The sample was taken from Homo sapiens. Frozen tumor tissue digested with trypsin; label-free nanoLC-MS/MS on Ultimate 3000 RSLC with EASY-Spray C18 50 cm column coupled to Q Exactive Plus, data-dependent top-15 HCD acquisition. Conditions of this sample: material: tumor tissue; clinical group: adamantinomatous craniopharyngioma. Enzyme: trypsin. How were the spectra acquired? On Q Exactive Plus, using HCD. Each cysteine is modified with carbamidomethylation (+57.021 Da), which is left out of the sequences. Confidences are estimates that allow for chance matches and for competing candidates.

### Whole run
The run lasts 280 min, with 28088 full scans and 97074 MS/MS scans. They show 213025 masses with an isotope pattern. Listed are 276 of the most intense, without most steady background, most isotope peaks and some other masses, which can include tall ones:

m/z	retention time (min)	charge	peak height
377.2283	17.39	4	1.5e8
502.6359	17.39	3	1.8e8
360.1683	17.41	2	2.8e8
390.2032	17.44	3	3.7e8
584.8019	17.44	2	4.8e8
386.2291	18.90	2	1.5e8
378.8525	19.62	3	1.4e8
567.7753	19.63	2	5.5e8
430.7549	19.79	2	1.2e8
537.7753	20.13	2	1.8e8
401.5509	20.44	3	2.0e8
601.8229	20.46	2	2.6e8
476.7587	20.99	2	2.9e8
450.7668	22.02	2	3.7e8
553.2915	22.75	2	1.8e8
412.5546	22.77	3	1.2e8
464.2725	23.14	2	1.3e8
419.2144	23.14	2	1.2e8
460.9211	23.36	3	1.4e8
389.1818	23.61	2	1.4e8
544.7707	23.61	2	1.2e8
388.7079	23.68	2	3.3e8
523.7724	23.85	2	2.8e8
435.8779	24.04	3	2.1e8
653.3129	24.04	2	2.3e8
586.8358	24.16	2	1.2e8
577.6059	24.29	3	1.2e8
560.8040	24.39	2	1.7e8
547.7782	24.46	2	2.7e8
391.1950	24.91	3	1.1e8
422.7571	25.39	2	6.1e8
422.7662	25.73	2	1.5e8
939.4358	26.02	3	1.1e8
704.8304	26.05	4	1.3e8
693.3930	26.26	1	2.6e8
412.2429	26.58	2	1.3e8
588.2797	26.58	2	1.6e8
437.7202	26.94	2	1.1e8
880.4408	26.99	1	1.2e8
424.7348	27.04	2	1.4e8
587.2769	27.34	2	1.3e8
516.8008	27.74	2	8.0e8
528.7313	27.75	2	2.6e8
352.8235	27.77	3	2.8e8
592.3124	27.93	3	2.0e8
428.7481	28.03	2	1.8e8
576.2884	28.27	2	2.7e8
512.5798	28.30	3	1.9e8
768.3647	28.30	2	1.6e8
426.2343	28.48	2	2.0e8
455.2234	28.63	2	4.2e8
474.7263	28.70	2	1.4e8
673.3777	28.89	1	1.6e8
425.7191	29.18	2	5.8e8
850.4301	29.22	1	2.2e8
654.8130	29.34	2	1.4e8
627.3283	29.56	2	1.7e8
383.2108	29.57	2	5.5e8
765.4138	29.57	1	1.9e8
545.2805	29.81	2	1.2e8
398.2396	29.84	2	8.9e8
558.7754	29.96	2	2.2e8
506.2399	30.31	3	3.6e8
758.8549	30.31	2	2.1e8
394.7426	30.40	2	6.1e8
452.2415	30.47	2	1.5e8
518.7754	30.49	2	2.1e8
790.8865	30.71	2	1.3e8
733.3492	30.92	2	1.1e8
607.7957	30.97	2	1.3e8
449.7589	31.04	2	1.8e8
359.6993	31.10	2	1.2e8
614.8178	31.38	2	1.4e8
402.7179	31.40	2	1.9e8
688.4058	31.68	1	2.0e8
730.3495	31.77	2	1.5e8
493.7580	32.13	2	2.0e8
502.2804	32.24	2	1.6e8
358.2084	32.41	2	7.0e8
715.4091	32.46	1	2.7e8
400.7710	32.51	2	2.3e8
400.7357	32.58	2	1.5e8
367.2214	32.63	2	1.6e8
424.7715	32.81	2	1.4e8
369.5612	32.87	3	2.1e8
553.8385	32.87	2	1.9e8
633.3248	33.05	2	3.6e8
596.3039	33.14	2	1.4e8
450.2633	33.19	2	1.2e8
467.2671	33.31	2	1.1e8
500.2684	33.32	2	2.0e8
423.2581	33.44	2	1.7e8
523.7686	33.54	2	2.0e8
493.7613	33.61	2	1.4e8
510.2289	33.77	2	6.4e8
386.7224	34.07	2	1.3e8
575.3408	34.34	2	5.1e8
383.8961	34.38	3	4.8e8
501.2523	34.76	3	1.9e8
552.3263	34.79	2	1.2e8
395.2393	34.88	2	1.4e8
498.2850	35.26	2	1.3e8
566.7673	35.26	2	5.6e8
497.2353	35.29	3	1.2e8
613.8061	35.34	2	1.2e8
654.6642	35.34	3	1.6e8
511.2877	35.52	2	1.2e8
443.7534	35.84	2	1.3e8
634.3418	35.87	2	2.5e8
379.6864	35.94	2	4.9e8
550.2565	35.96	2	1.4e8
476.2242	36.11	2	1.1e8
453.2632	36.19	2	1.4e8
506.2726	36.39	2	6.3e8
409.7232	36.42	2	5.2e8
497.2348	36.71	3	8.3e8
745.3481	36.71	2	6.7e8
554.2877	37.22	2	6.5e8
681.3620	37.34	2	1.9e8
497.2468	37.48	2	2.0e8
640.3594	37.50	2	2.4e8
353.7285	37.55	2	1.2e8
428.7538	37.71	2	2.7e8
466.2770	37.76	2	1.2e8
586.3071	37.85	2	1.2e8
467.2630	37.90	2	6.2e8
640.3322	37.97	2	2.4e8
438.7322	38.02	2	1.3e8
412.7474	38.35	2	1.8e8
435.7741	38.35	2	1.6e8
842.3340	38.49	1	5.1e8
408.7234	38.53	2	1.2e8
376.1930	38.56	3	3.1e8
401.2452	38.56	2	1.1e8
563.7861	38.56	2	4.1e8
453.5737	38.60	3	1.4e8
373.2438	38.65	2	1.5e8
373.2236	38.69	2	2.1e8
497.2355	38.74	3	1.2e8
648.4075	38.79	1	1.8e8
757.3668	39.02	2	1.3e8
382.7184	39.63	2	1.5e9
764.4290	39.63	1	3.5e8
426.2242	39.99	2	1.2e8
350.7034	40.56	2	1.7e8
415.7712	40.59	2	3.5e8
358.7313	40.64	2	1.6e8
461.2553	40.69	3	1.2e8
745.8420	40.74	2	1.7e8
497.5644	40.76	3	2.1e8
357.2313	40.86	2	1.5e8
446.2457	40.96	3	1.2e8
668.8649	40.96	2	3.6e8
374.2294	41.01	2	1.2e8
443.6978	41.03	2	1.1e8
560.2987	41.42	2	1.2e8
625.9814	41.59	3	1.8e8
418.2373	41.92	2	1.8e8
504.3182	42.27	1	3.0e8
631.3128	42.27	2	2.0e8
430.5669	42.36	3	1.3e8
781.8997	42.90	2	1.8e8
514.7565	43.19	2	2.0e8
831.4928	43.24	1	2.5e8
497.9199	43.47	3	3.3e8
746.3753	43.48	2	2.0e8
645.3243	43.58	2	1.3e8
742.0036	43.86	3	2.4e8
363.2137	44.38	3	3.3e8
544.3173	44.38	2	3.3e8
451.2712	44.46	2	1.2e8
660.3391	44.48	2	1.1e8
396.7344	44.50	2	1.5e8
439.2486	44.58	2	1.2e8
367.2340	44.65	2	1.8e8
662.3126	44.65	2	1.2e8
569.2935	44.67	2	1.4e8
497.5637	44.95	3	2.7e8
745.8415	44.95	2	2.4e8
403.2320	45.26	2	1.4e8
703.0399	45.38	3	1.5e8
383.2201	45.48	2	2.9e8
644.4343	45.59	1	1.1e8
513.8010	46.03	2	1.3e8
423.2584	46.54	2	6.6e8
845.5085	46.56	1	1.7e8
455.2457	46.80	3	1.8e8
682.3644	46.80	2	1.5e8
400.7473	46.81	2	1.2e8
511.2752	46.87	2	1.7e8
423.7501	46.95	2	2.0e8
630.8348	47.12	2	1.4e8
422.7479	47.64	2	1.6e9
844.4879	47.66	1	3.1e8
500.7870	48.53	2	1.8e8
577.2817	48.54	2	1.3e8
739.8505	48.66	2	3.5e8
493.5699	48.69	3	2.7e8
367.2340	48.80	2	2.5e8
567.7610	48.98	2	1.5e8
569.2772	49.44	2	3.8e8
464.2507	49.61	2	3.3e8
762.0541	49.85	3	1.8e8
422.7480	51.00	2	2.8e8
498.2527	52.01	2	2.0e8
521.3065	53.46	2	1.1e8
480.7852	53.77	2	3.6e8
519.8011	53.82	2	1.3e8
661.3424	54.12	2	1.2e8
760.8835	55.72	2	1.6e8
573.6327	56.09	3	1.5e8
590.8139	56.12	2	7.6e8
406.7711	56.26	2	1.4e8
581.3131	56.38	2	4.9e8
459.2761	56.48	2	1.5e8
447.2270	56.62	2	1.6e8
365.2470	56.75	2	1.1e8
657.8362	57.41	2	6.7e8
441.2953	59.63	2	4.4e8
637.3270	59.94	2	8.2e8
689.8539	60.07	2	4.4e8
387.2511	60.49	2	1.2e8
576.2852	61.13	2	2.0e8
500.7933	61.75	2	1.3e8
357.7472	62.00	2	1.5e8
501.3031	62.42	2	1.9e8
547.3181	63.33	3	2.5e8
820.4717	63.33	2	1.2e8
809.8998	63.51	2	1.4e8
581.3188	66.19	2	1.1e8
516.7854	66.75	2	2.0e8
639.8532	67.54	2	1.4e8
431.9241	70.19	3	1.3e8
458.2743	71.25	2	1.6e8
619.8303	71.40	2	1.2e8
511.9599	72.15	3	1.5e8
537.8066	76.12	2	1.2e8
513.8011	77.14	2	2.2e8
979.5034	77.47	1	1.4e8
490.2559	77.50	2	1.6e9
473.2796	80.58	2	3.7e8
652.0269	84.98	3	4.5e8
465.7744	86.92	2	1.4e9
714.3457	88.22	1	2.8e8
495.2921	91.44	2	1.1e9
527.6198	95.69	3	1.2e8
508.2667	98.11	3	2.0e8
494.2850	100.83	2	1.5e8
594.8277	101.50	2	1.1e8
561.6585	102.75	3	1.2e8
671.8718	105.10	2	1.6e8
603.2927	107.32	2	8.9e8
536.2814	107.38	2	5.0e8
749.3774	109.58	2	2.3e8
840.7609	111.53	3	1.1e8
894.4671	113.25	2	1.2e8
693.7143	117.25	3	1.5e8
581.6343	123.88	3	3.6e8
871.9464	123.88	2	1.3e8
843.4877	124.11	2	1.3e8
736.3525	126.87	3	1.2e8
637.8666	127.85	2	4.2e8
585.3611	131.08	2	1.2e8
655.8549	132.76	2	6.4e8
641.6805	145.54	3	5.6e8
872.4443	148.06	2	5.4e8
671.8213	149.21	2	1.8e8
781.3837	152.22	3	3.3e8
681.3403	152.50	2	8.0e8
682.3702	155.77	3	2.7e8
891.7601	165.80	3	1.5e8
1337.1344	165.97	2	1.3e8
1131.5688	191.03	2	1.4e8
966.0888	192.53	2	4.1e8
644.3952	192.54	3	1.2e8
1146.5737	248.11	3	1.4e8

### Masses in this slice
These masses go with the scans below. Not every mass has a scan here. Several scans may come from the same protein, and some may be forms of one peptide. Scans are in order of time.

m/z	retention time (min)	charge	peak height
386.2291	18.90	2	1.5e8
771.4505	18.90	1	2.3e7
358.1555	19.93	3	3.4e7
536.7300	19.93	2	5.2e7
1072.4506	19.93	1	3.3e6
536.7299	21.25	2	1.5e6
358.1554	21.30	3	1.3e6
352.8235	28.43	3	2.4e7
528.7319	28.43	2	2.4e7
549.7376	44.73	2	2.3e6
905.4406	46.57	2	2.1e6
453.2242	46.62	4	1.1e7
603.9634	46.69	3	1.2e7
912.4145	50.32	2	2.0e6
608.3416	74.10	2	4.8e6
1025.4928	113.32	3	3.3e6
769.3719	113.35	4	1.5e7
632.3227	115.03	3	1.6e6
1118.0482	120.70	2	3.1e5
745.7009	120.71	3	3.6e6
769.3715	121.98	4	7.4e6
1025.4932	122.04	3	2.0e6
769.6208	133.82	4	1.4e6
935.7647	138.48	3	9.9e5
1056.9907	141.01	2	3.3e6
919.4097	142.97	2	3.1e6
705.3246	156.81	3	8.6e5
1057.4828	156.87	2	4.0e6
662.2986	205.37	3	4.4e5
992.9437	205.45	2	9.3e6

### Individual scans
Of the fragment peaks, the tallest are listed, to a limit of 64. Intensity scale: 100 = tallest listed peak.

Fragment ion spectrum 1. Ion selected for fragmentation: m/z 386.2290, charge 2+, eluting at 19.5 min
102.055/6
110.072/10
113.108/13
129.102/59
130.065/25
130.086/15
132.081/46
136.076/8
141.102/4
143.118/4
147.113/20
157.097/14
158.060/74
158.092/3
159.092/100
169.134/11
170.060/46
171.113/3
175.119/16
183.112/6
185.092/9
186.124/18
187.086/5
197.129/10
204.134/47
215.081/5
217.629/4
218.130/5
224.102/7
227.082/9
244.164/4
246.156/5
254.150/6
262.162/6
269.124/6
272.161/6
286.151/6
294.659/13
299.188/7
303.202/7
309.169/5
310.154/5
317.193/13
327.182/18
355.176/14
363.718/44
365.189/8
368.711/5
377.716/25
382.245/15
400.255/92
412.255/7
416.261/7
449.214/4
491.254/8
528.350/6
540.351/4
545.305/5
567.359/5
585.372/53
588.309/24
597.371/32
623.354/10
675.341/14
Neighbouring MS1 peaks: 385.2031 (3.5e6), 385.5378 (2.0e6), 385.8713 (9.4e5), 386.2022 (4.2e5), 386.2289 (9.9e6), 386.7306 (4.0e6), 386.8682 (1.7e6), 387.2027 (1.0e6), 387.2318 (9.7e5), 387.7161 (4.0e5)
Peak labels: y1-H2O = 129.10 | y1-NH3 = 130.09 | y1 = 147.11 | immonium W = 159.09 | y2-H2O = 186.12 | y2 = 204.13 | int. PVG = 254.15 | y3 = 303.20 | b3-NH3 = 355.18 | parent-NH3++ = 377.72 | y4-H2O = 382.25 | y4 = 400.26 | y5 = 528.35 | y6 = 585.37
Peptide: WGKPVGK (firm)
Source protein: Pro-opiomelanocortin (POMC, P01189)

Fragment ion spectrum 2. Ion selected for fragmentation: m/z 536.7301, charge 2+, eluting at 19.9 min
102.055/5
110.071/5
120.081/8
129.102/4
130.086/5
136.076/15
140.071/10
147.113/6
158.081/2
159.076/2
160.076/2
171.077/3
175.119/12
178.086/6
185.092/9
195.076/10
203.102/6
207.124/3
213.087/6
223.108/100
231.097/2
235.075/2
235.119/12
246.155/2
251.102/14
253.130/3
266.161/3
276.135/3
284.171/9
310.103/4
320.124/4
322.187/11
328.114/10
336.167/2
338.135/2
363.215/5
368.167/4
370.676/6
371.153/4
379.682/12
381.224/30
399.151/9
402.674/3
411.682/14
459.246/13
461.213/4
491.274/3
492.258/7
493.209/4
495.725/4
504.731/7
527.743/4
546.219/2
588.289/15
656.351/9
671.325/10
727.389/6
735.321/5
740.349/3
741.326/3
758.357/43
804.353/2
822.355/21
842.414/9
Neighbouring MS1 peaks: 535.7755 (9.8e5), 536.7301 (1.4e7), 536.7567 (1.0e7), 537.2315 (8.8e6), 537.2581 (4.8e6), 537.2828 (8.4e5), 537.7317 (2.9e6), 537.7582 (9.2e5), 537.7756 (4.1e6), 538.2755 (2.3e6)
Peak labels: immonium E = 102.06 | immonium H = 110.07 | immonium F = 120.08 | immonium Y = 136.08 | y1 = 175.12 | a2 = 223.11 | int. SM(ox) = 235.08 | b2 = 251.10 | b3-H2O = 320.12 | y2 = 322.19 | y5-CH4SO++ = 336.17 | b3 = 338.14 | y5++ = 368.17 | y6-CH4SO++ = 379.68 | y6-H2O++ = 402.67 | y6++ = 411.68 | y3 = 459.25 | y7-CH4SO++ = 461.21 | y7++ = 493.21 | parent-CH4SO++ = 504.73 | y4 = 588.29 | y5-CH4SO = 671.33 | y5 = 735.32 | y6-CH4SO = 758.36 | y6-H2O = 804.35 | y6 = 822.36
Peptide: SYSM(ox)EHFR (firm)
Source protein: Pro-opiomelanocortin (POMC, P01189)
Further peaks fit a co-eluting peptide: ETDAFQPHK [z=2] - y1 = 147.11 | b2 = 231.10 | y2 = 284.17 | y3 = 381.22 | y5 = 656.35 | y6 = 727.39 | y7 = 842.41

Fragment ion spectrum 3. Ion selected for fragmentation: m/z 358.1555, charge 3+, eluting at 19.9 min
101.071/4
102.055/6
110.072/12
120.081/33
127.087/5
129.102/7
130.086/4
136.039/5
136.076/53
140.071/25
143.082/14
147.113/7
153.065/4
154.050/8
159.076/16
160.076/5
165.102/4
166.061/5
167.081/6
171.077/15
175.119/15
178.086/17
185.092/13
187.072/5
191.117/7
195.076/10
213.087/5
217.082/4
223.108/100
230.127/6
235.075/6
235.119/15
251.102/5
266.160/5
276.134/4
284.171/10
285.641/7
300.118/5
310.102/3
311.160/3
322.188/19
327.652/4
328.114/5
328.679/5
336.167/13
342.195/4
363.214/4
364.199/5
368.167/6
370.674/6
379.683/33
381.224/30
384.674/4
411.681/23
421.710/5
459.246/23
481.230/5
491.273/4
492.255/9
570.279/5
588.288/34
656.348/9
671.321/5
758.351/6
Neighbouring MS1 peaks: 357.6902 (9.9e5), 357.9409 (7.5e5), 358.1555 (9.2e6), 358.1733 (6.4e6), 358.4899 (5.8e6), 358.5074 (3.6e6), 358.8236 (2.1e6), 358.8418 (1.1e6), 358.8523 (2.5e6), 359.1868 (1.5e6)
The same neutral mass as scan 2, in a different charge state and at about the same time. Recurring here: that scan's b2, y1, y2, y3, y4, y5++ and y6++.
Peak labels: immonium E = 102.06 | immonium H = 110.07 | immonium F = 120.08 | immonium Y = 136.08 | y1 = 175.12 | a2 = 223.11 | y3++ = 230.13 | int. SM(ox) = 235.08 | b2 = 251.10 | y4-H2O++ = 285.64 | y2 = 322.19 | y5-CH4SO++ = 336.17 | y5++ = 368.17 | y6-CH4SO++ = 379.68 | y6++ = 411.68 | y3 = 459.25 | y4-H2O = 570.28 | y4 = 588.29 | y5-CH4SO = 671.32
Peptide: SYSM(ox)EHFR (firm)
Source protein: Pro-opiomelanocortin (POMC, P01189)

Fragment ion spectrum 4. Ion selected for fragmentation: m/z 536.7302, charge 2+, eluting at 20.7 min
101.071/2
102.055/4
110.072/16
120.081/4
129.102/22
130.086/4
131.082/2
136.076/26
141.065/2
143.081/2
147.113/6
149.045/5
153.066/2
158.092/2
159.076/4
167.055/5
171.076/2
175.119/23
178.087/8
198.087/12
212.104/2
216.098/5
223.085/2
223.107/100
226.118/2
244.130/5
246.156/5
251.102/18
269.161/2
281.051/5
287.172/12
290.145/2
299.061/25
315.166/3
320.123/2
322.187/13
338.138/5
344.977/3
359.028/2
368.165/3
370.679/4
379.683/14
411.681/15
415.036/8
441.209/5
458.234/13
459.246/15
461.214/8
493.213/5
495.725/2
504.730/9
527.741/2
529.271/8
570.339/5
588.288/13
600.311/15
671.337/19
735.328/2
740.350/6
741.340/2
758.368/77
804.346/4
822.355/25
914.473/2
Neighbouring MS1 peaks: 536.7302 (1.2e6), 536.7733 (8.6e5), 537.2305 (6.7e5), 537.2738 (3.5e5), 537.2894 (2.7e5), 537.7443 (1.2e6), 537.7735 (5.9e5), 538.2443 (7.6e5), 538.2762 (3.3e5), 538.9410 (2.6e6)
The same precursor as scan 2. Recurring here: scan 2's y2, y3, y4, y5, y5++, y6, y6++ and y7++.
Peak labels: immonium E = 102.06 | immonium H = 110.07 | immonium F = 120.08 | immonium Y = 136.08 | y1-NH3 = 158.09 | y1 = 175.12 | a2 = 223.11 | b2 = 251.10 | b3-H2O = 320.12 | y2 = 322.19 | b3 = 338.14 | y5++ = 368.17 | y6-CH4SO++ = 379.68 | y6++ = 411.68 | y3 = 459.25 | y7-CH4SO++ = 461.21 | y7++ = 493.21 | parent-CH4SO++ = 504.73 | y4 = 588.29 | y5 = 735.33 | y6-H2O = 804.35 | y6 = 822.36
Peptide: SYSM(ox)EHFR (firm)
Source protein: Pro-opiomelanocortin (POMC, P01189)

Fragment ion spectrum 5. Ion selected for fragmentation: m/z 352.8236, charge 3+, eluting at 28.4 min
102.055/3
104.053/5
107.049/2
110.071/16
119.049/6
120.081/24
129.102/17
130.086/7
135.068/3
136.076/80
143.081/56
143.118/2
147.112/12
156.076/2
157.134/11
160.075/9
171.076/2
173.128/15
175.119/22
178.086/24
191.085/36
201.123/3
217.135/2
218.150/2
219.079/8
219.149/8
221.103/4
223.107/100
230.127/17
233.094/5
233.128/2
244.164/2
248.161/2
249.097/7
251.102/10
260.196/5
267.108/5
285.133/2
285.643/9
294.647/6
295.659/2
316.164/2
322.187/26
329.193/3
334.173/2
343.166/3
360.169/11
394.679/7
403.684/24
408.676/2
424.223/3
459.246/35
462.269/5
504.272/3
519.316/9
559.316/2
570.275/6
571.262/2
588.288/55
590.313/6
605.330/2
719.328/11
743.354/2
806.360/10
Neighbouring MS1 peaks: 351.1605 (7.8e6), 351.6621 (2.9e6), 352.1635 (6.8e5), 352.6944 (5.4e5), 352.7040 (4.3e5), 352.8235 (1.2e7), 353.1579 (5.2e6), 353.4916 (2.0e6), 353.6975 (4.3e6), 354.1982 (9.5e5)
Relative to scan 3, the neutral mass is about 16.00 Da lighter. Shared peaks include scan 3's b2, y1, y2, y3, y3++ and y4. Moved by the same mass, divided by the ion's charge: that scan's y5++ to 360.17, y6++ to 403.68.
Peak labels: immonium E = 102.06 | immonium M = 104.05 | immonium H = 110.07 | immonium F = 120.08 | immonium Y = 136.08 | y1 = 175.12 | int. SM-CO = 191.09 | int. SM = 219.08 | a2 = 223.11 | y3++ = 230.13 | b2-H2O = 233.09 | int. EH-H2O = 249.10 | b2 = 251.10 | int. EH = 267.11 | int. HF = 285.13 | y4-H2O++ = 285.64 | y4++ = 294.65 | y2 = 322.19 | y5++ = 360.17 | y6-H2O++ = 394.68 | y6++ = 403.68 | y3 = 459.25 | y4-H2O = 570.28 | y4-NH3 = 571.26 | y4 = 588.29 | y5 = 719.33 | y6 = 806.36
Peptide: SYSMEHFR (firm)
Source protein: Pro-opiomelanocortin (POMC, P01189)

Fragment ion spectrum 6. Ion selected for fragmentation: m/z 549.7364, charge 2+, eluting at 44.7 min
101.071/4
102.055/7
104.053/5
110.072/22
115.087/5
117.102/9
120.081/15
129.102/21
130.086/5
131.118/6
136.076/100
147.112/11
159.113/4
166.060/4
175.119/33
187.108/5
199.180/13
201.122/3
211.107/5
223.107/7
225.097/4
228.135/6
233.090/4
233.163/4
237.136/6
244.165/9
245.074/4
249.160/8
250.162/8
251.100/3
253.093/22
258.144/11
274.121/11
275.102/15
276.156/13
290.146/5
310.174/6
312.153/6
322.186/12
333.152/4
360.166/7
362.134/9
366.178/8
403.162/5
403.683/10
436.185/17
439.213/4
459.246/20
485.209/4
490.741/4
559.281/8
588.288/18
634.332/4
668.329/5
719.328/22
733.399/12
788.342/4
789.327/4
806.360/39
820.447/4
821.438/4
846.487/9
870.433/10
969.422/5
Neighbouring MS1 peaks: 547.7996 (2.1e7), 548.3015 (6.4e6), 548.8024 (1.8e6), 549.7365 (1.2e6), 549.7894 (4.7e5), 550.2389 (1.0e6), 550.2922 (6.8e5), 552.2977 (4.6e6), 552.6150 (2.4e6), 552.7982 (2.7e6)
Compared with scan 5, this peptide measures about 42.01 Da heavier. Shared peaks include scan 5's y1, y2, y3, y4, y5, y5++, y6 and y6++.
Peak labels: a1 = 102.06 | immonium M = 104.05 | immonium H = 110.07 | immonium F = 120.08 | immonium Y = 136.08 | y1 = 175.12 | int. YS-CO = 223.11 | int. YS-H2O = 233.09 | int. YS = 251.10 | b2-H2O = 275.10 | y2 = 322.19 | y5++ = 360.17 | b3-H2O = 362.13 | y6++ = 403.68 | y3 = 459.25 | y4 = 588.29 | y5 = 719.33 | y6-H2O = 788.34 | y6-NH3 = 789.33 | y6 = 806.36 | y7 = 969.42
Peptide: (ac)-SYSMEHFR (good)
Source protein: Pro-opiomelanocortin (POMC, P01189)

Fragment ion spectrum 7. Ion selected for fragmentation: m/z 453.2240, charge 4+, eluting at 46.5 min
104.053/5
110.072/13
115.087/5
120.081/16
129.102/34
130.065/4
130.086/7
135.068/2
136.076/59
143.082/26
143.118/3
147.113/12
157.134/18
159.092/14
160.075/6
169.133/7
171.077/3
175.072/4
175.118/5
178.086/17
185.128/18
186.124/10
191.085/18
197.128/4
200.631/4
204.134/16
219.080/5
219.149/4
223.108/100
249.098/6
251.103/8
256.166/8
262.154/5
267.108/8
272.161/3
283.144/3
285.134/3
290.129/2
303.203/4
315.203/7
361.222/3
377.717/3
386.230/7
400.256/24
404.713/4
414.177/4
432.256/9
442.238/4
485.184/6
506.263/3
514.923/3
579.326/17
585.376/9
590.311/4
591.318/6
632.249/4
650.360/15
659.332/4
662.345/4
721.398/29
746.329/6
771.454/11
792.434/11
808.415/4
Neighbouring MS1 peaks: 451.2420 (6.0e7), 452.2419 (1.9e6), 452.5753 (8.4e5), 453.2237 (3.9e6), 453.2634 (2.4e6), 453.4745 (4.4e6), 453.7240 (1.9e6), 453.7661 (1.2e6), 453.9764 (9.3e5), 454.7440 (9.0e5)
Peak labels: immonium M = 104.05 | immonium H = 110.07 | immonium F = 120.08 | y1-H2O = 129.10 | y1-NH3 = 130.09 | immonium Y = 136.08 | y1 = 147.11 | immonium W = 159.09 | int. PV-CO = 169.13 | y2-H2O = 186.12 | int. SM-CO = 191.09 | int. PV = 197.13 | y4++ = 200.63 | y2 = 204.13 | int. SM = 219.08 | a2 = 223.11 | int. EH-H2O = 249.10 | b2 = 251.10 | y5-NH3++ = 256.17 | int. EH = 267.11 | int. HF = 285.13 | y3 = 303.20 | y7-NH3++ = 377.72 | y7++ = 386.23 | y4 = 400.26 | int. EHF = 414.18 | int. SMEH = 485.18 | y6 = 585.38 | y11-NH3++ = 662.35 | y7 = 771.45
Peptide: SYSMEHFRWGKPVGK isolated at M+1 (good)
Source protein: Pro-opiomelanocortin (POMC, P01189)

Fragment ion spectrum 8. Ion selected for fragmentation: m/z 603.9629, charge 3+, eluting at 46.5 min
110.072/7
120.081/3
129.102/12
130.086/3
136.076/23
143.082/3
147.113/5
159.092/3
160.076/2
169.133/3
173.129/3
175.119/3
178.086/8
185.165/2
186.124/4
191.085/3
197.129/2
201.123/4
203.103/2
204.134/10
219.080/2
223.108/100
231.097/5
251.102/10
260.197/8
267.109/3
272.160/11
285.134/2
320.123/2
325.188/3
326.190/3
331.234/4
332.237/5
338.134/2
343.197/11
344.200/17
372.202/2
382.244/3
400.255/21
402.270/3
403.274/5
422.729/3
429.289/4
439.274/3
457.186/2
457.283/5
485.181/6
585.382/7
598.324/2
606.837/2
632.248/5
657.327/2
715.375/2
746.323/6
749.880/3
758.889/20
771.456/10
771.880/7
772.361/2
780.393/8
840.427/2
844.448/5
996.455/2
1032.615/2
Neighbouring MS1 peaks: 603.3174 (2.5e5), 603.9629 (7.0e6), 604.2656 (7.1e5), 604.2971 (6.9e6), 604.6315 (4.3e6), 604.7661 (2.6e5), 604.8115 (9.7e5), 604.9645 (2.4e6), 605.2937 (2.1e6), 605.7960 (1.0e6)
Against scan 5, this peptide measures about 753.42 Da heavier. Recurring here: that scan's b2. Shifted by that mass, divided by the ion's charge: scan 5's y3++ to 606.84 (y10++ here), y6++ to 780.39 (y13++ here).
Peak labels: immonium H = 110.07 | immonium F = 120.08 | y1-H2O = 129.10 | y1-NH3 = 130.09 | immonium Y = 136.08 | y1 = 147.11 | immonium W = 159.09 | int. PV-CO = 169.13 | y2-H2O = 186.12 | int. SM-CO = 191.09 | int. PV = 197.13 | y2 = 204.13 | int. SM = 219.08 | a2 = 223.11 | b2 = 251.10 | int. EH = 267.11 | int. HF = 285.13 | b3-H2O = 320.12 | b3 = 338.13 | int. WGK = 372.20 | y4-H2O = 382.24 | y4 = 400.26 | int. SMEH = 485.18 | y10-NH3++ = 598.32 | y10++ = 606.84 | y7 = 771.46 | y13-NH3++ = 771.88 | y13++ = 780.39
Peptide: SYSMEHFR(cit)WGKPVGK (good)
Source protein: Pro-opiomelanocortin (POMC, P01189)

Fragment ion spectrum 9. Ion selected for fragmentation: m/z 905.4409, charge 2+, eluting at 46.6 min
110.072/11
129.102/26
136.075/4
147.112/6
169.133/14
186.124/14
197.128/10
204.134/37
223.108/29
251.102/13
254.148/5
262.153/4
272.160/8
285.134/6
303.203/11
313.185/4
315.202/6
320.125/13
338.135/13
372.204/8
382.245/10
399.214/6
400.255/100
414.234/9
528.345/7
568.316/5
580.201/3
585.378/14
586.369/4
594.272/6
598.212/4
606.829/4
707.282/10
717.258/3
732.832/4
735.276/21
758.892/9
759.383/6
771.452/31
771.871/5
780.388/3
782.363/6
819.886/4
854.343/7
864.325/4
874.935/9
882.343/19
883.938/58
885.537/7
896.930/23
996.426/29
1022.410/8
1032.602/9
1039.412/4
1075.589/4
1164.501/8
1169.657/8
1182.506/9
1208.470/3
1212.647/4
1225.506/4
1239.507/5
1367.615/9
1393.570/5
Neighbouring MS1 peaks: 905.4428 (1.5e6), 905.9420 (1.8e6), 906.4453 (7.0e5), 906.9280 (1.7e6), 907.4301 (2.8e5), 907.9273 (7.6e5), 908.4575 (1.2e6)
The same neutral mass as scan 8, in a different charge state and at about the same time. The peaks in common include scan 8's b2, b3, y1, y2, y4, y7, y10++ and y13++.
Peak labels: immonium H = 110.07 | y1-H2O = 129.10 | immonium Y = 136.08 | y1 = 147.11 | int. PV-CO = 169.13 | y2-H2O = 186.12 | int. PV = 197.13 | y2 = 204.13 | a2 = 223.11 | b2 = 251.10 | int. PVG = 254.15 | int. HF = 285.13 | y3 = 303.20 | b3-H2O = 320.13 | b3 = 338.14 | int. WGK = 372.20 | y4-H2O = 382.25 | y4 = 400.26 | y5 = 528.35 | b5-H2O = 580.20 | y6 = 585.38 | b5 = 598.21 | y10++ = 606.83 | a6 = 707.28 | b6-H2O = 717.26 | b6 = 735.28 | y7 = 771.45 | y13-NH3++ = 771.87 | y13++ = 780.39 | a7 = 854.34 | b7-H2O = 864.33 | b7 = 882.34 | parent-NH3++ = 896.93 | b8-NH3 = 1022.41 | b8 = 1039.41 | y9 = 1075.59 | b9-NH3 = 1208.47 | y10 = 1212.65 | b9 = 1225.51
Peptide: SYSMEHFR(cit)WGKPVGK (good)
Source protein: Pro-opiomelanocortin (POMC, P01189)

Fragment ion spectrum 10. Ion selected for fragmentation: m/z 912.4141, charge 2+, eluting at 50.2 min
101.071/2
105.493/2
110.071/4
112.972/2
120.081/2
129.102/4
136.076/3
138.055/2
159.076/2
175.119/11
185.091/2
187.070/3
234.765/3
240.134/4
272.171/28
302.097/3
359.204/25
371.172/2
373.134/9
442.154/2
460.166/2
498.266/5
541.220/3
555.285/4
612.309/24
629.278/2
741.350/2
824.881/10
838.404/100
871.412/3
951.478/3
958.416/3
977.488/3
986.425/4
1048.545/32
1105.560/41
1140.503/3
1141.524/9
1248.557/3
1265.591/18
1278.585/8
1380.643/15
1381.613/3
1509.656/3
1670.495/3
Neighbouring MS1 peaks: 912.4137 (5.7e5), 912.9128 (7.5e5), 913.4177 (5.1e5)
Peak labels: int. SA = 159.08 | y1 = 175.12 | int. GE = 187.07 | b3-H2O = 240.13 | y2 = 272.17 | int. GED = 302.10 | int. AGED = 373.13 | y4 = 498.27 | b6-H2O = 541.22 | y5 = 555.29 | y6 = 612.31 | y7 = 741.35 | y8 = 838.40 | y9 = 951.48 | b10 = 986.43 | y10 = 1048.55 | y11 = 1105.56 | y12-NH3 = 1248.56 | y12 = 1265.59 | y14 = 1509.66
Peptide: VSAGEDCGPLPEGGPEPR (firm)
Source protein: Pro-opiomelanocortin (POMC, P01189)

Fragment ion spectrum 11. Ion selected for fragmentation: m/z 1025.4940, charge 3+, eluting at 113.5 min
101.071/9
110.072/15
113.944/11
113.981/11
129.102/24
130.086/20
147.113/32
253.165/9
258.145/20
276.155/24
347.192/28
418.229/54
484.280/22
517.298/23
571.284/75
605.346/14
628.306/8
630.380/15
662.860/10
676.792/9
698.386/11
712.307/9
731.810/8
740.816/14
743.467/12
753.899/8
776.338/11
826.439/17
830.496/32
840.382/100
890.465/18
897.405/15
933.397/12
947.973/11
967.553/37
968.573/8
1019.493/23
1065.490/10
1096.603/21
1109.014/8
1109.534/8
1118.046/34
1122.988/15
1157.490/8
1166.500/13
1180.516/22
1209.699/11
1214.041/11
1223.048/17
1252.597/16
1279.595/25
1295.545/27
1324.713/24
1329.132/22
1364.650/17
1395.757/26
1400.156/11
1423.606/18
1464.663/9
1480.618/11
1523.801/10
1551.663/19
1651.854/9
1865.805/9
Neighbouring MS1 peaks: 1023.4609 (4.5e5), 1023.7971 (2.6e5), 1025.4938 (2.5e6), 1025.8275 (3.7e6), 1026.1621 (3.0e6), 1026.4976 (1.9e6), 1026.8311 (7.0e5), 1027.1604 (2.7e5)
Peak labels: immonium Q = 101.07 | immonium H = 110.07 | y1-H2O = 129.10 | y1-NH3 = 130.09 | y1 = 147.11 | b2-NH3 = 253.17 | y2-H2O = 258.15 | y2 = 276.16 | y3 = 347.19 | y4 = 418.23 | y9++ = 484.28 | y5 = 517.30 | b5 = 571.28 | y11++ = 605.35 | b6 = 628.31 | y6 = 630.38 | y12++ = 662.86 | b14++ = 676.79 | y13++ = 698.39 | b15++ = 712.31 | b16-H2O++ = 731.81 | b16++ = 740.82 | y7 = 743.47 | y14-NH3++ = 753.90 | b17++ = 776.34 | y16++ = 826.44 | y8 = 830.50 | b8 = 840.38 | y18++ = 890.47 | b9 = 897.41 | b20++ = 933.40 | y19++ = 947.97 | y9 = 967.55 | parent-H2O+++ = 1019.49 | b11 = 1065.49 | y10 = 1096.60 | y23-NH3++ = 1109.53 | y23++ = 1118.05 | b23++ = 1122.99 | b24-H2O++ = 1157.49 | b24++ = 1166.50 | b12 = 1180.52 | y11 = 1209.70 | b25-H2O++ = 1214.04 | b25++ = 1223.05 | y26++ = 1252.60 | b26++ = 1279.60 | b13 = 1295.55 | y12 = 1324.71 | b27++ = 1329.13 | b28++ = 1364.65 | y13 = 1395.76 | b29++ = 1400.16 | b15 = 1423.61 | b30++ = 1464.66 | b16 = 1480.62 | y14 = 1523.80 | b17 = 1551.66 | y16 = 1651.85 | b20 = 1865.81
Peptide: LREGDGPDGPADDGAGAQADLEHSLLVAAEK (firm)
Source protein: Pro-opiomelanocortin (POMC, P01189)

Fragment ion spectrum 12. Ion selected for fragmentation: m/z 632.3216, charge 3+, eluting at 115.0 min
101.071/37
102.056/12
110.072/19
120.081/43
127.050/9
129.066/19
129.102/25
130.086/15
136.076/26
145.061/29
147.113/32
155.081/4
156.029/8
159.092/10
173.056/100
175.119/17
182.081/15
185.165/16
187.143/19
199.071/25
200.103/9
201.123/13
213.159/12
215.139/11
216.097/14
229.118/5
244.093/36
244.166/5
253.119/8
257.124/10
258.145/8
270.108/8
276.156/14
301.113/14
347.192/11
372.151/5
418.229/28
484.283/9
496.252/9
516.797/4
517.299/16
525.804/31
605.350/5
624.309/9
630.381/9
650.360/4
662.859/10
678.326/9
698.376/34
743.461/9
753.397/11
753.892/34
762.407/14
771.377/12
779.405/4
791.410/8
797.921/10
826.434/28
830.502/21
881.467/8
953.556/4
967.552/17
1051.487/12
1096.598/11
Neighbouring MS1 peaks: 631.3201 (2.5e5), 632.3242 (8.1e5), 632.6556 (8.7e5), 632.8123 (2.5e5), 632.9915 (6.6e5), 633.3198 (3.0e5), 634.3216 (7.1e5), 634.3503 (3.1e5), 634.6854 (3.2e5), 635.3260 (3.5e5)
Relative to scan 11, the neutral mass is about 1179.52 Da lighter. Recurring here: that scan's y8, y9, y9++, y10, y11++, y12++, y13++ and y16++. Moved by the same mass: scan 11's b15 to 244.09 (b3 here), b17 to 372.15 (b5 here).
Peak labels: immonium Q = 101.07 | immonium E = 102.06 | immonium H = 110.07 | int. GA = 129.07 | y1-H2O = 129.10 | y1-NH3 = 130.09 | a2 = 145.06 | y1 = 147.11 | b2 = 173.06 | int. LV-CO = 185.17 | int. AQ = 200.10 | int. SL = 201.12 | int. LV = 213.16 | a3 = 216.10 | int. DL = 229.12 | b3 = 244.09 | int. GAQ = 257.12 | y2-H2O = 258.15 | y2 = 276.16 | b4 = 301.11 | y3 = 347.19 | b5 = 372.15 | y4 = 418.23 | y9++ = 484.28 | y5 = 517.30 | y11++ = 605.35 | y6 = 630.38 | y12++ = 662.86 | y13++ = 698.38 | y7 = 743.46 | y14-H2O++ = 753.40 | y14-NH3++ = 753.89 | y14++ = 762.41 | y15++ = 797.92 | y16++ = 826.43 | y8 = 830.50 | y18-H2O++ = 881.47 | y9 = 967.55 | y10 = 1096.60
Peptide: DGAGAQADLEHSLLVAAEK (firm)
Source protein: Pro-opiomelanocortin (POMC, P01189)

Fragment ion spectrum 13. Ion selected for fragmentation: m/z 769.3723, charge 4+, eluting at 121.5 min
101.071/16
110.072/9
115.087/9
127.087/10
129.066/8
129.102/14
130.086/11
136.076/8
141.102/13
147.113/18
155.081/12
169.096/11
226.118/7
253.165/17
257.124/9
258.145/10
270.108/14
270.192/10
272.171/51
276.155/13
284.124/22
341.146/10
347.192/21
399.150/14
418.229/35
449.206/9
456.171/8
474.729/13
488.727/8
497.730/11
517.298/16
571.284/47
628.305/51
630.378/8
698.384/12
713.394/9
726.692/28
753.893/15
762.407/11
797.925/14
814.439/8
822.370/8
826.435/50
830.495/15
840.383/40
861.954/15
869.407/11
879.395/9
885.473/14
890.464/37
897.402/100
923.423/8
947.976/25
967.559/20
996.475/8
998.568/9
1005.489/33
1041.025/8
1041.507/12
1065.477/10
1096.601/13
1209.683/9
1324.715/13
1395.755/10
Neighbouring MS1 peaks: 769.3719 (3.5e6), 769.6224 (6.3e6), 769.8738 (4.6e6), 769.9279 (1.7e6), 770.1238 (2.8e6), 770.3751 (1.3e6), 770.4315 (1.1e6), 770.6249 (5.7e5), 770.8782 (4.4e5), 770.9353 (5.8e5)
Same neutral mass as scan 11, at another charge, but 8 min later. Shared peaks include scan 11's y10, y11, y12, y13, y13++, y16++, y18++ and y19++.
Peak labels: immonium Q = 101.07 | immonium H = 110.07 | b2-NH3++ = 127.09 | int. GA = 129.07 | y1-H2O = 129.10 | y1-NH3 = 130.09 | int. PA-CO = 141.10 | y1 = 147.11 | int. GP = 155.08 | int. PA = 169.10 | int. GPA = 226.12 | b2-NH3 = 253.17 | int. GAQ = 257.12 | y2-H2O = 258.15 | int. DGP = 270.11 | b2 = 270.19 | y2 = 276.16 | int. PAD = 284.12 | int. DGPA = 341.15 | y3 = 347.19 | int. PADD = 399.15 | y4 = 418.23 | b9++ = 449.21 | int. PADDG = 456.17 | b10-H2O++ = 488.73 | b10++ = 497.73 | y5 = 517.30 | b5 = 571.28 | b6 = 628.31 | y6 = 630.38 | y13++ = 698.38 | y22+++ = 726.69 | y14-NH3++ = 753.89 | y14++ = 762.41 | y15++ = 797.93 | b8-H2O = 822.37 | y16++ = 826.44 | y8 = 830.50 | b8 = 840.38 | y17++ = 861.95 | a9 = 869.41 | b9-H2O = 879.40 | y18++ = 890.46 | b9 = 897.40 | y19++ = 947.98 | y9 = 967.56 | y20-H2O++ = 996.48 | y20++ = 1005.49 | y10 = 1096.60 | y11 = 1209.68 | y12 = 1324.72 | y13 = 1395.76
Peptide: LREGDGPDGPADDGAGAQADLEHSLLVAAEK (firm)
Source protein: Pro-opiomelanocortin (POMC, P01189)

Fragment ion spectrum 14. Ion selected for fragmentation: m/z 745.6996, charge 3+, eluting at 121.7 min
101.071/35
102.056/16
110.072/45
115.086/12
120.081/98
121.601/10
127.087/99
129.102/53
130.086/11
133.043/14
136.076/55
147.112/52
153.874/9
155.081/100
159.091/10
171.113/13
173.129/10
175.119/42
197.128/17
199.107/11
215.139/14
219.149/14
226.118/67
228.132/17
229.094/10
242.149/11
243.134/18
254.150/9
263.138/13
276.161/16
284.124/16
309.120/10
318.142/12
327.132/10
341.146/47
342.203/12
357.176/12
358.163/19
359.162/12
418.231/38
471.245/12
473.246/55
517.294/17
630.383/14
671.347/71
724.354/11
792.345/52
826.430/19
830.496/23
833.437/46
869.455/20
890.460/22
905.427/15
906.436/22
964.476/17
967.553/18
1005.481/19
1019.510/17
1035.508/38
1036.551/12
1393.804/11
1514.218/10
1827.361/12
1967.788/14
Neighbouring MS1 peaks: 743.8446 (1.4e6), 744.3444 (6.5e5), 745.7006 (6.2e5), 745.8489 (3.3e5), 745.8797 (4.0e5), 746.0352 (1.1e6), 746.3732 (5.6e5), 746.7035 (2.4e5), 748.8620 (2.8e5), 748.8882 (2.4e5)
Against scan 12, the neutral mass is about 340.13 Da heavier. The peaks in common include scan 12's y1, y4, y5, y6, y8, y9 and y16++.
Peak labels: immonium Q = 101.07 | immonium E = 102.06 | immonium H = 110.07 | a2 = 127.09 | y1-H2O = 129.10 | y1-NH3 = 130.09 | y1 = 147.11 | b2 = 155.08 | b3 = 226.12 | int. VAA = 242.15 | int. PAD = 284.12 | b4 = 341.15 | y4 = 418.23 | y5 = 517.29 | y6 = 630.38 | y16++ = 826.43 | y8 = 830.50 | y18++ = 890.46 | y9 = 967.55 | y20++ = 1005.48
Peptide: GPADDGAGAQADLEHSLLVAAEK (firm)
Source protein: Pro-opiomelanocortin (POMC, P01189)

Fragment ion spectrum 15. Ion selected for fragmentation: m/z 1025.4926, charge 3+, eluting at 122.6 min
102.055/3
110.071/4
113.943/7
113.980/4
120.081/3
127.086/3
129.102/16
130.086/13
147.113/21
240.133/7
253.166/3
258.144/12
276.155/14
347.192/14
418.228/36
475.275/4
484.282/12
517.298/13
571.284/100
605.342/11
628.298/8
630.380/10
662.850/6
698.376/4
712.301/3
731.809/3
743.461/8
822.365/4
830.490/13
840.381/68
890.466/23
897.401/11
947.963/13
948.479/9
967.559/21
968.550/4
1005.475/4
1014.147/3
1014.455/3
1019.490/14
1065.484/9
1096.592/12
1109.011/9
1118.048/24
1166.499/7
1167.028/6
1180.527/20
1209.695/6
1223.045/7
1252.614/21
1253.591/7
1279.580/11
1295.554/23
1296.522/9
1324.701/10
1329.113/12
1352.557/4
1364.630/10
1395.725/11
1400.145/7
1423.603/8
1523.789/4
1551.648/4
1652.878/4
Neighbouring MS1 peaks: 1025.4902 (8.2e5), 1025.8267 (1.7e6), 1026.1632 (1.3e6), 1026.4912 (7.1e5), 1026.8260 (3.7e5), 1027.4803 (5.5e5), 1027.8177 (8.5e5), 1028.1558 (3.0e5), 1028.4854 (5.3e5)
The same neutral mass as scan 13, at another charge. The peaks in common include scan 13's y10, y11, y12, y13, y13++, y18++, y19++ and y20++.
Peak labels: immonium E = 102.06 | immonium H = 110.07 | b2-NH3++ = 127.09 | y1-H2O = 129.10 | y1-NH3 = 130.09 | y1 = 147.11 | b2-NH3 = 253.17 | y2-H2O = 258.14 | y2 = 276.16 | y3 = 347.19 | y4 = 418.23 | y9-H2O++ = 475.28 | y9++ = 484.28 | y5 = 517.30 | b5 = 571.28 | y11++ = 605.34 | b6 = 628.30 | y6 = 630.38 | y12++ = 662.85 | y13++ = 698.38 | b15++ = 712.30 | b16-H2O++ = 731.81 | y7 = 743.46 | b8-H2O = 822.37 | y8 = 830.49 | b8 = 840.38 | y18++ = 890.47 | b9 = 897.40 | y19++ = 947.96 | y9 = 967.56 | y20++ = 1005.48 | parent-H2O+++ = 1019.49 | b11 = 1065.48 | y10 = 1096.59 | y23++ = 1118.05 | b24++ = 1166.50 | y24-NH3++ = 1167.03 | b12 = 1180.53 | y11 = 1209.70 | b25++ = 1223.05 | y26++ = 1252.61 | b26++ = 1279.58 | b13 = 1295.55 | y12 = 1324.70 | b27++ = 1329.11 | b14 = 1352.56 | b28++ = 1364.63 | y13 = 1395.73 | b29++ = 1400.15 | b15 = 1423.60 | y14 = 1523.79 | b17 = 1551.65
Peptide: LREGDGPDGPADDGAGAQADLEHSLLVAAEK (firm)
Source protein: Pro-opiomelanocortin (POMC, P01189)

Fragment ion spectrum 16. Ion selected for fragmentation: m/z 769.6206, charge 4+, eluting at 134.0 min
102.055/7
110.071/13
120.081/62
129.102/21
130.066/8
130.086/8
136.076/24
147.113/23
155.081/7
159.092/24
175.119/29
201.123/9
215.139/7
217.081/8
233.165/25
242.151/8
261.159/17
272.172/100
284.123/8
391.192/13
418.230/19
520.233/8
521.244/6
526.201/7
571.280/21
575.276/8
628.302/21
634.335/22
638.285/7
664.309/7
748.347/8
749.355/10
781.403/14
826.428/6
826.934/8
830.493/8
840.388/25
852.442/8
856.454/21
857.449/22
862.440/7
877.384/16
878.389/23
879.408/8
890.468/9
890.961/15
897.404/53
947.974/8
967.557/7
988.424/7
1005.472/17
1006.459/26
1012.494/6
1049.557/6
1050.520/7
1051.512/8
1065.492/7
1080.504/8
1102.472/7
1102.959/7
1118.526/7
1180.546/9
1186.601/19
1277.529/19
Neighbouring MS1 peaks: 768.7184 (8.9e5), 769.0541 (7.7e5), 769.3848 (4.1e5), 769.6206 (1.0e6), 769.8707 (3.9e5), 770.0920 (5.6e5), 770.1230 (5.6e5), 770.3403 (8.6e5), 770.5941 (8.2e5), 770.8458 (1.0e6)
Peak labels: immonium E = 102.06 | immonium H = 110.07 | y1-H2O = 129.10 | y2-NH3++ = 130.07 | y1-NH3 = 130.09 | y1 = 147.11 | int. VAA = 242.15 | int. PAD = 284.12 | y4 = 418.23 | b5 = 571.28 | b6 = 628.30 | y16++ = 826.43 | y16++ isotope = 826.93 | y8 = 830.49 | b8 = 840.39 | b9-H2O = 879.41 | y18++ = 890.47 | b9 = 897.40 | y19++ = 947.97 | y9 = 967.56 | b11 = 1065.49 | b13-H2O = 1277.53
Peptide: LREGDGPDGPADDGAGAQADLEHSLLVAAEK isolated at M+1 (good)
Source protein: Pro-opiomelanocortin (POMC, P01189)

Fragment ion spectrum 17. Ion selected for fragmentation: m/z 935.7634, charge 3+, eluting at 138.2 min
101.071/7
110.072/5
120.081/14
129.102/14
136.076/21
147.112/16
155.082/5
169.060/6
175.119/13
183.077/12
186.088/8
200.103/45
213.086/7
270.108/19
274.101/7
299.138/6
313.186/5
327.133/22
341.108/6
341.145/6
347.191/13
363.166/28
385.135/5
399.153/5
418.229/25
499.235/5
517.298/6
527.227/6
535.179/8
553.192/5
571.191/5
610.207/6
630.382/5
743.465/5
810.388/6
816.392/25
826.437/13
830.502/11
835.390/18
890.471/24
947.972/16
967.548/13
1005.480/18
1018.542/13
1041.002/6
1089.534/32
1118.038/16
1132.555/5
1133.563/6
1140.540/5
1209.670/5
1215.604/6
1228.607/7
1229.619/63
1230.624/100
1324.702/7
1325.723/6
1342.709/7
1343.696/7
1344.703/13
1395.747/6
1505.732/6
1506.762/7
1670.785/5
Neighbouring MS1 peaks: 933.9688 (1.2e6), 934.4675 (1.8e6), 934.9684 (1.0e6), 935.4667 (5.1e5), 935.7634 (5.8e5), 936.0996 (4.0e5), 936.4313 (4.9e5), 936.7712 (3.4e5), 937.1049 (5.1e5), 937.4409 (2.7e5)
Compared with scan 15, the neutral mass is about 269.19 Da lighter. Shared peaks include scan 15's y9, y11, y12, y13, y18++, y19++, y20++ and y23++. Shifted by that mass: scan 15's b8 to 571.19 (b6 here).
Peak labels: immonium Q = 101.07 | immonium H = 110.07 | y1-H2O = 129.10 | y1 = 147.11 | b2-H2O = 169.06 | int. GAG = 186.09 | int. AGA = 200.10 | int. DGP = 270.11 | a3 = 274.10 | b4-H2O = 341.11 | int. DGPA = 341.15 | y3 = 347.19 | int. DGPD = 385.14 | int. PADD = 399.15 | y4 = 418.23 | y5 = 517.30 | b6-H2O = 553.19 | b6 = 571.19 | b7-H2O = 610.21 | y6 = 630.38 | y7 = 743.47 | y16++ = 826.44 | y8 = 830.50 | y18++ = 890.47 | y19++ = 947.97 | y9 = 967.55 | y20++ = 1005.48 | y21++ = 1041.00 | y22++ = 1089.53 | y23++ = 1118.04 | y11 = 1209.67 | y12 = 1324.70 | y13 = 1395.75 | y14-NH3 = 1506.76
Peptide: EGDGPDGPADDGAGAQADLEHSLLVAAEK (firm)
Source protein: Pro-opiomelanocortin (POMC, P01189)

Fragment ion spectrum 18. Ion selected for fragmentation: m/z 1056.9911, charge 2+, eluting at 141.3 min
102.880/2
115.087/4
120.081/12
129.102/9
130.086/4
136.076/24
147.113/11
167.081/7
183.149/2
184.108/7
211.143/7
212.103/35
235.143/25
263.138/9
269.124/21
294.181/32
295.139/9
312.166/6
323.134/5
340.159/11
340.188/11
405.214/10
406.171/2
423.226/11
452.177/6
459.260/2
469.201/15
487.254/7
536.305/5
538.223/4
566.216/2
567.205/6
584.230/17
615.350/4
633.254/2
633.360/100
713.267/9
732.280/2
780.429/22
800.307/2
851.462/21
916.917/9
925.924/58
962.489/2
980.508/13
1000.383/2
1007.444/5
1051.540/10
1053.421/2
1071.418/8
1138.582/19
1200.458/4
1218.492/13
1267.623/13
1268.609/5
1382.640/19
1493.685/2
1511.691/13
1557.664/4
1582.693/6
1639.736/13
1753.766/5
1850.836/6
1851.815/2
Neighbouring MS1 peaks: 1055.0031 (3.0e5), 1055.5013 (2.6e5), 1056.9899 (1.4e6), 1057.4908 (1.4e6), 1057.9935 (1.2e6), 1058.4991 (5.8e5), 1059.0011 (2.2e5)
Peak labels: immonium F = 120.08 | y1-H2O = 129.10 | y1-NH3 = 130.09 | immonium Y = 136.08 | y1 = 147.11 | int. PL-CO = 183.15 | int. PN-CO = 184.11 | int. PL = 211.14 | int. PN = 212.10 | a2 = 235.14 | b2 = 263.14 | int. PNG = 269.12 | y2 = 294.18 | int. PNGA = 340.16 | int. PLE = 340.19 | y3-H2O = 405.21 | y3 = 423.23 | int. PNGAE = 469.20 | int. FPLE = 487.25 | y4 = 536.31 | int. PNGAED = 584.23 | y5-H2O = 615.35 | y5 = 633.36 | y6 = 780.43 | y7 = 851.46 | y17-H2O++ = 916.92 | y17++ = 925.92 | y8-H2O = 962.49 | y8 = 980.51 | y18++ = 1007.44 | y9 = 1051.54 | y10 = 1138.58 | y11 = 1267.62 | y12 = 1382.64 | y13-H2O = 1493.69 | y13 = 1511.69 | y15 = 1639.74 | y16 = 1753.77 | y17 = 1850.84
Peptide: VYPNGAEDESAEAFPLEFK (firm)
Source protein: Pro-opiomelanocortin (POMC, P01189)

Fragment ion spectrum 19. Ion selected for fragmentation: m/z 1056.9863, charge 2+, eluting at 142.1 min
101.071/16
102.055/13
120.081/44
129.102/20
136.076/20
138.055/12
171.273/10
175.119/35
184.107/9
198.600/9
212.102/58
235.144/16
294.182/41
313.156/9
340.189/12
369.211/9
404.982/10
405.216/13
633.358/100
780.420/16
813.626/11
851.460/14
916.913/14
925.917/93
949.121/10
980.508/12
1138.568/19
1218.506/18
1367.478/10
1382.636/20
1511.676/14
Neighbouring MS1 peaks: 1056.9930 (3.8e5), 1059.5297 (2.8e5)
Same precursor as scan 18. Shared peaks include scan 18's y5, y6, y7, y8, y10, y12, y13 and y17++.
Peak labels: immonium E = 102.06 | immonium F = 120.08 | y1-H2O = 129.10 | immonium Y = 136.08 | int. PN-CO = 184.11 | int. PN = 212.10 | a2 = 235.14 | y2 = 294.18 | y5 = 633.36 | y6 = 780.42 | y7 = 851.46 | y17-H2O++ = 916.91 | y17++ = 925.92 | y8 = 980.51 | y10 = 1138.57 | y12 = 1382.64 | y13 = 1511.68
Peptide: VYPNGAEDESAEAFPLEFK (good)
Source protein: Pro-opiomelanocortin (POMC, P01189)

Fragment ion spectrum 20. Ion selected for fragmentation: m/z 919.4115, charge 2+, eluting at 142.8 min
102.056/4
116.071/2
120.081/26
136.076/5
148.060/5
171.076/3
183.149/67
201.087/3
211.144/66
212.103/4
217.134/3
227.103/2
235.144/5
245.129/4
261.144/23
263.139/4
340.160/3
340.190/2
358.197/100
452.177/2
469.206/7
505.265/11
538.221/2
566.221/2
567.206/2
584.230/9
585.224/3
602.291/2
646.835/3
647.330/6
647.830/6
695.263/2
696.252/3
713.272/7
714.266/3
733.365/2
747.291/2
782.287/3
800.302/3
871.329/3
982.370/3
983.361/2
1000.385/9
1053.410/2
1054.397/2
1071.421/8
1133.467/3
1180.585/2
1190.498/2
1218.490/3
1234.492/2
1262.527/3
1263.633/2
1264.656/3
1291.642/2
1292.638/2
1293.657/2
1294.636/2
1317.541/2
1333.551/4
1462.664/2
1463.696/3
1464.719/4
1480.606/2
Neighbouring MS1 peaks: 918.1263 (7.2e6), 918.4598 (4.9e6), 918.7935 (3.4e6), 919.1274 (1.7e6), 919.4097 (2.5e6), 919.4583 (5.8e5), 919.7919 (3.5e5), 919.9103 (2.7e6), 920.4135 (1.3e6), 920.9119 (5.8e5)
Relative to scan 18, the neutral mass is about 275.16 Da lighter. The peaks in common include that scan's b2. Shifted by that mass: scan 18's y4 to 261.14 (y2 here), y5 to 358.20 (y3 here), y6 to 505.27 (y4 here).
Peak labels: immonium E = 102.06 | immonium F = 120.08 | immonium Y = 136.08 | y1 = 148.06 | int. PL-CO = 183.15 | int. AE = 201.09 | int. PL = 211.14 | int. PN = 212.10 | a2 = 235.14 | b2-H2O = 245.13 | y2 = 261.14 | b2 = 263.14 | int. PNGA = 340.16 | y3-H2O = 340.19 | y3 = 358.20 | int. PNGAE = 469.21 | y4 = 505.27 | int. PNGAED = 584.23 | b6 = 602.29 | b11 = 1133.47 | b12 = 1262.53 | b13 = 1333.55 | b14 = 1480.61
Peptide: VYPNGAEDESAEAFPLE (firm)
Source protein: Pro-opiomelanocortin (POMC, P01189)

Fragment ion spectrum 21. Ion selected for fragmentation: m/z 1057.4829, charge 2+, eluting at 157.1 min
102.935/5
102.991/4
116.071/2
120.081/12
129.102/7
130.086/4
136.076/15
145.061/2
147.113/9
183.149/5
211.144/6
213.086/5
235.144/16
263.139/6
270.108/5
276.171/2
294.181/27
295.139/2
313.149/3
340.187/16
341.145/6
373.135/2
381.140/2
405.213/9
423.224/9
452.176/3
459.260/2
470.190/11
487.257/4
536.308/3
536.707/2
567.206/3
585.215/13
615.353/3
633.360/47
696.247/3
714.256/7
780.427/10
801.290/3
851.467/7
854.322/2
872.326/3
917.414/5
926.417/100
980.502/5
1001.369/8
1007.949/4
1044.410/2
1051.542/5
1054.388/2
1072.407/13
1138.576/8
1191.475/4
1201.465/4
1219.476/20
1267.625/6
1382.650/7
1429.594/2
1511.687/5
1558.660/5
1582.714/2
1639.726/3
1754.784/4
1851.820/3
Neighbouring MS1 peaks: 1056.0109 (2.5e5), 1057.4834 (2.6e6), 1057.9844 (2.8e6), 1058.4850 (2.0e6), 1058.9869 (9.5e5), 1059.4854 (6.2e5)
Relative to scan 18, this peptide measures about 0.98 Da heavier. The peaks in common include that scan's y7, y8, y9, y10, y11, y12, y13 and y15. Shifted by that mass, divided by the ion's charge: that scan's y16 to 1754.78, y17 to 1851.82, y17++ to 926.42, y18++ to 1007.95.
Peak labels: immonium F = 120.08 | y1-H2O = 129.10 | y1-NH3 = 130.09 | immonium Y = 136.08 | y1 = 147.11 | int. PL-CO = 183.15 | int. PL = 211.14 | int. PN(deam) = 213.09 | a2 = 235.14 | b2 = 263.14 | int. PN(deam)G = 270.11 | y2-H2O = 276.17 | y2 = 294.18 | int. PLE = 340.19 | int. PN(deam)GA = 341.15 | int. N(deam)GAE = 373.14 | y3-H2O = 405.21 | y3 = 423.22 | int. PN(deam)GAE = 470.19 | int. FPLE = 487.26 | y4 = 536.31 | int. PN(deam)GAED = 585.22 | y5-H2O = 615.35 | y5 = 633.36 | y6 = 780.43 | y7 = 851.47 | y17-H2O++ = 917.41 | y17++ = 926.42 | y8 = 980.50 | y18++ = 1007.95 | y9 = 1051.54 | y10 = 1138.58 | y11 = 1267.63 | y12 = 1382.65 | y13 = 1511.69 | y14 = 1582.71 | y15 = 1639.73 | y16 = 1754.78 | y17 = 1851.82
Peptide: VYPN(deam)GAEDESAEAFPLEFK (firm)
Source protein: Pro-opiomelanocortin (POMC, P01189)

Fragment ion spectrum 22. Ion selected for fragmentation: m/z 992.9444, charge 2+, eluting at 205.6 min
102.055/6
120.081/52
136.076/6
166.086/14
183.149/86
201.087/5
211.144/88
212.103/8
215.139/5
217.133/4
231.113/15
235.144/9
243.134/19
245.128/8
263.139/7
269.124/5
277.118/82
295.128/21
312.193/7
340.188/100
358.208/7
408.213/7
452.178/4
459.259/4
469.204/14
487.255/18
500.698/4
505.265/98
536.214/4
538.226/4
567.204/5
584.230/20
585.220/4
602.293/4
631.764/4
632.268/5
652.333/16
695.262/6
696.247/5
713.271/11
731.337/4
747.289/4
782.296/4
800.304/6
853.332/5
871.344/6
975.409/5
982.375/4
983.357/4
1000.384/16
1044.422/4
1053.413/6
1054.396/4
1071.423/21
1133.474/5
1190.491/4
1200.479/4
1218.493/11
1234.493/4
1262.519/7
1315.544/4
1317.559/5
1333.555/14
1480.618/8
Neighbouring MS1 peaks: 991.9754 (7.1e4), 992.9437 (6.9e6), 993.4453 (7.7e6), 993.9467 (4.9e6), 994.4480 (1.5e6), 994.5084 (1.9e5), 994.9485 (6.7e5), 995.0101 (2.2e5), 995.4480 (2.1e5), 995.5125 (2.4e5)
Relative to scan 18, the neutral mass is about 128.09 Da lighter. Shared peaks include scan 18's b2. Shifted by that mass: scan 18's y2 to 166.09 (y1 here), y3 to 295.13 (y2 here), y4 to 408.21 (y3 here), y5 to 505.27 (y4 here), y6 to 652.33 (y5 here).
Peak labels: immonium E = 102.06 | immonium F = 120.08 | immonium Y = 136.08 | y1 = 166.09 | int. PL-CO = 183.15 | int. AE = 201.09 | int. PL = 211.14 | int. PN = 212.10 | int. LE-CO = 215.14 | a2 = 235.14 | int. LE = 243.13 | b2-H2O = 245.13 | b2 = 263.14 | int. PNG = 269.12 | y2-H2O = 277.12 | y2 = 295.13 | int. PLE = 340.19 | y3 = 408.21 | int. PNGAE = 469.20 | y4-H2O = 487.26 | y4 = 505.27 | int. PNGAED = 584.23 | b6 = 602.29 | y5 = 652.33 | b7 = 731.34 | b9 = 975.41 | b10-H2O = 1044.42 | b11 = 1133.47 | b12 = 1262.52 | b13-H2O = 1315.54 | b13 = 1333.56 | b14 = 1480.62
Peptide: VYPNGAEDESAEAFPLEF (firm)
Source protein: Pro-opiomelanocortin (POMC, P01189)

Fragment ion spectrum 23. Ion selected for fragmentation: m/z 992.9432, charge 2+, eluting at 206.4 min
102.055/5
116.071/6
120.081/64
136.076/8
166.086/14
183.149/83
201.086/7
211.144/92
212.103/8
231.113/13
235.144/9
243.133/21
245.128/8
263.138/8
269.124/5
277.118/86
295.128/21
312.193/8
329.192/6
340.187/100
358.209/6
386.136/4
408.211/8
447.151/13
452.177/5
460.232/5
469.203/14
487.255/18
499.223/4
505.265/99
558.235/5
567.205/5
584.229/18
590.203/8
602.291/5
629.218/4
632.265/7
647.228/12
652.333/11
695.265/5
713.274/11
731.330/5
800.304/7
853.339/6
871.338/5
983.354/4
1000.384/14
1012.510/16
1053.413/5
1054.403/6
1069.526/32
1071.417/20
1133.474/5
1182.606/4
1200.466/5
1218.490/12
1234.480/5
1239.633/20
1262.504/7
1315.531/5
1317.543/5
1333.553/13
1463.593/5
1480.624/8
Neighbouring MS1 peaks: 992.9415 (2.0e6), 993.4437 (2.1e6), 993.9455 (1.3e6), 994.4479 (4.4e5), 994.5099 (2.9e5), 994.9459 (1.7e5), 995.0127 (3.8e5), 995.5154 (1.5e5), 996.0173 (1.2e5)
The same precursor as scan 22. The peaks in common include scan 22's b12, b13, b14, y1, y2, y3, y4 and y5.
Peak labels: immonium E = 102.06 | immonium F = 120.08 | immonium Y = 136.08 | y1 = 166.09 | a2 = 235.14 | b2-H2O = 245.13 | b2 = 263.14 | int. PNG = 269.12 | y2-H2O = 277.12 | y2 = 295.13 | int. PLE = 340.19 | int. FPL = 358.21 | y3 = 408.21 | int. PNGAE = 469.20 | y4-H2O = 487.26 | y4 = 505.27 | int. PNGAED = 584.23 | b6 = 602.29 | y5 = 652.33 | b7 = 731.33 | b11 = 1133.47 | b12 = 1262.50 | b13-H2O = 1315.53 | b13 = 1333.55 | b14-NH3 = 1463.59 | b14 = 1480.62
Peptide: VYPNGAEDESAEAFPLEF (firm)
Source protein: Pro-opiomelanocortin (POMC, P01189)

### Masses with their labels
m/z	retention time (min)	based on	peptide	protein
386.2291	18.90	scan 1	WGKPVGK	POMC
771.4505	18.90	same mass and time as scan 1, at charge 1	WGKPVGK	POMC
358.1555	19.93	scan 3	SYSM(ox)EHFR	POMC
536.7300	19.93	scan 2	SYSM(ox)EHFR	POMC
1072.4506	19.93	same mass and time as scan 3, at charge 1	SYSM(ox)EHFR	POMC
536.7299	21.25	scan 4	SYSM(ox)EHFR	POMC
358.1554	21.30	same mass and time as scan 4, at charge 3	SYSM(ox)EHFR	POMC
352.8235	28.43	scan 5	SYSMEHFR	POMC
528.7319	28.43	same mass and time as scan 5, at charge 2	SYSMEHFR	POMC
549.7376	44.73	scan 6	(ac)-SYSMEHFR	POMC
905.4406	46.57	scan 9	SYSMEHFR(cit)WGKPVGK	POMC
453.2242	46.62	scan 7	SYSMEHFRWGKPVGK isolated at M+1	POMC
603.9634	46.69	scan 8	SYSMEHFR(cit)WGKPVGK	POMC
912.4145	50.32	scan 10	VSAGEDCGPLPEGGPEPR	POMC
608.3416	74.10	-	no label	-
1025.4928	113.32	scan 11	LREGDGPDGPADDGAGAQADLEHSLLVAAEK	POMC
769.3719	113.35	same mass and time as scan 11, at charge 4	LREGDGPDGPADDGAGAQADLEHSLLVAAEK	POMC
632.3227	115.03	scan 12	DGAGAQADLEHSLLVAAEK	POMC
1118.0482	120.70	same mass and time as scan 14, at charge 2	GPADDGAGAQADLEHSLLVAAEK	POMC
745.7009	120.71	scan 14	GPADDGAGAQADLEHSLLVAAEK	POMC
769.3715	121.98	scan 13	LREGDGPDGPADDGAGAQADLEHSLLVAAEK	POMC
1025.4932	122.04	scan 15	LREGDGPDGPADDGAGAQADLEHSLLVAAEK	POMC
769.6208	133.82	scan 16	LREGDGPDGPADDGAGAQADLEHSLLVAAEK isolated at M+1	POMC
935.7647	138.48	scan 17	EGDGPDGPADDGAGAQADLEHSLLVAAEK	POMC
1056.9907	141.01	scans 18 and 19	VYPNGAEDESAEAFPLEFK	POMC
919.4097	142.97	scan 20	VYPNGAEDESAEAFPLE	POMC
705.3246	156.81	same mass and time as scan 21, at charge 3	VYPN(deam)GAEDESAEAFPLEFK	POMC
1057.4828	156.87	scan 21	VYPN(deam)GAEDESAEAFPLEFK	POMC
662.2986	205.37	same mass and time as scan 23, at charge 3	VYPNGAEDESAEAFPLEF	POMC
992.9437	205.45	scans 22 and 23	VYPNGAEDESAEAFPLEF	POMC

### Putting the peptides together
- Scans 1, 2, 3, 4, 5, 6, 7, 8, 9, 10, 11, 12, 13, 14, 15, 16, 17, 18, 19, 20, 21, 22 and 23: 11 peptides of Pro-opiomelanocortin (POMC, P01189). These scans cover residues 107-124, 138-152, 159-177 and 185-215 of its 267 residues.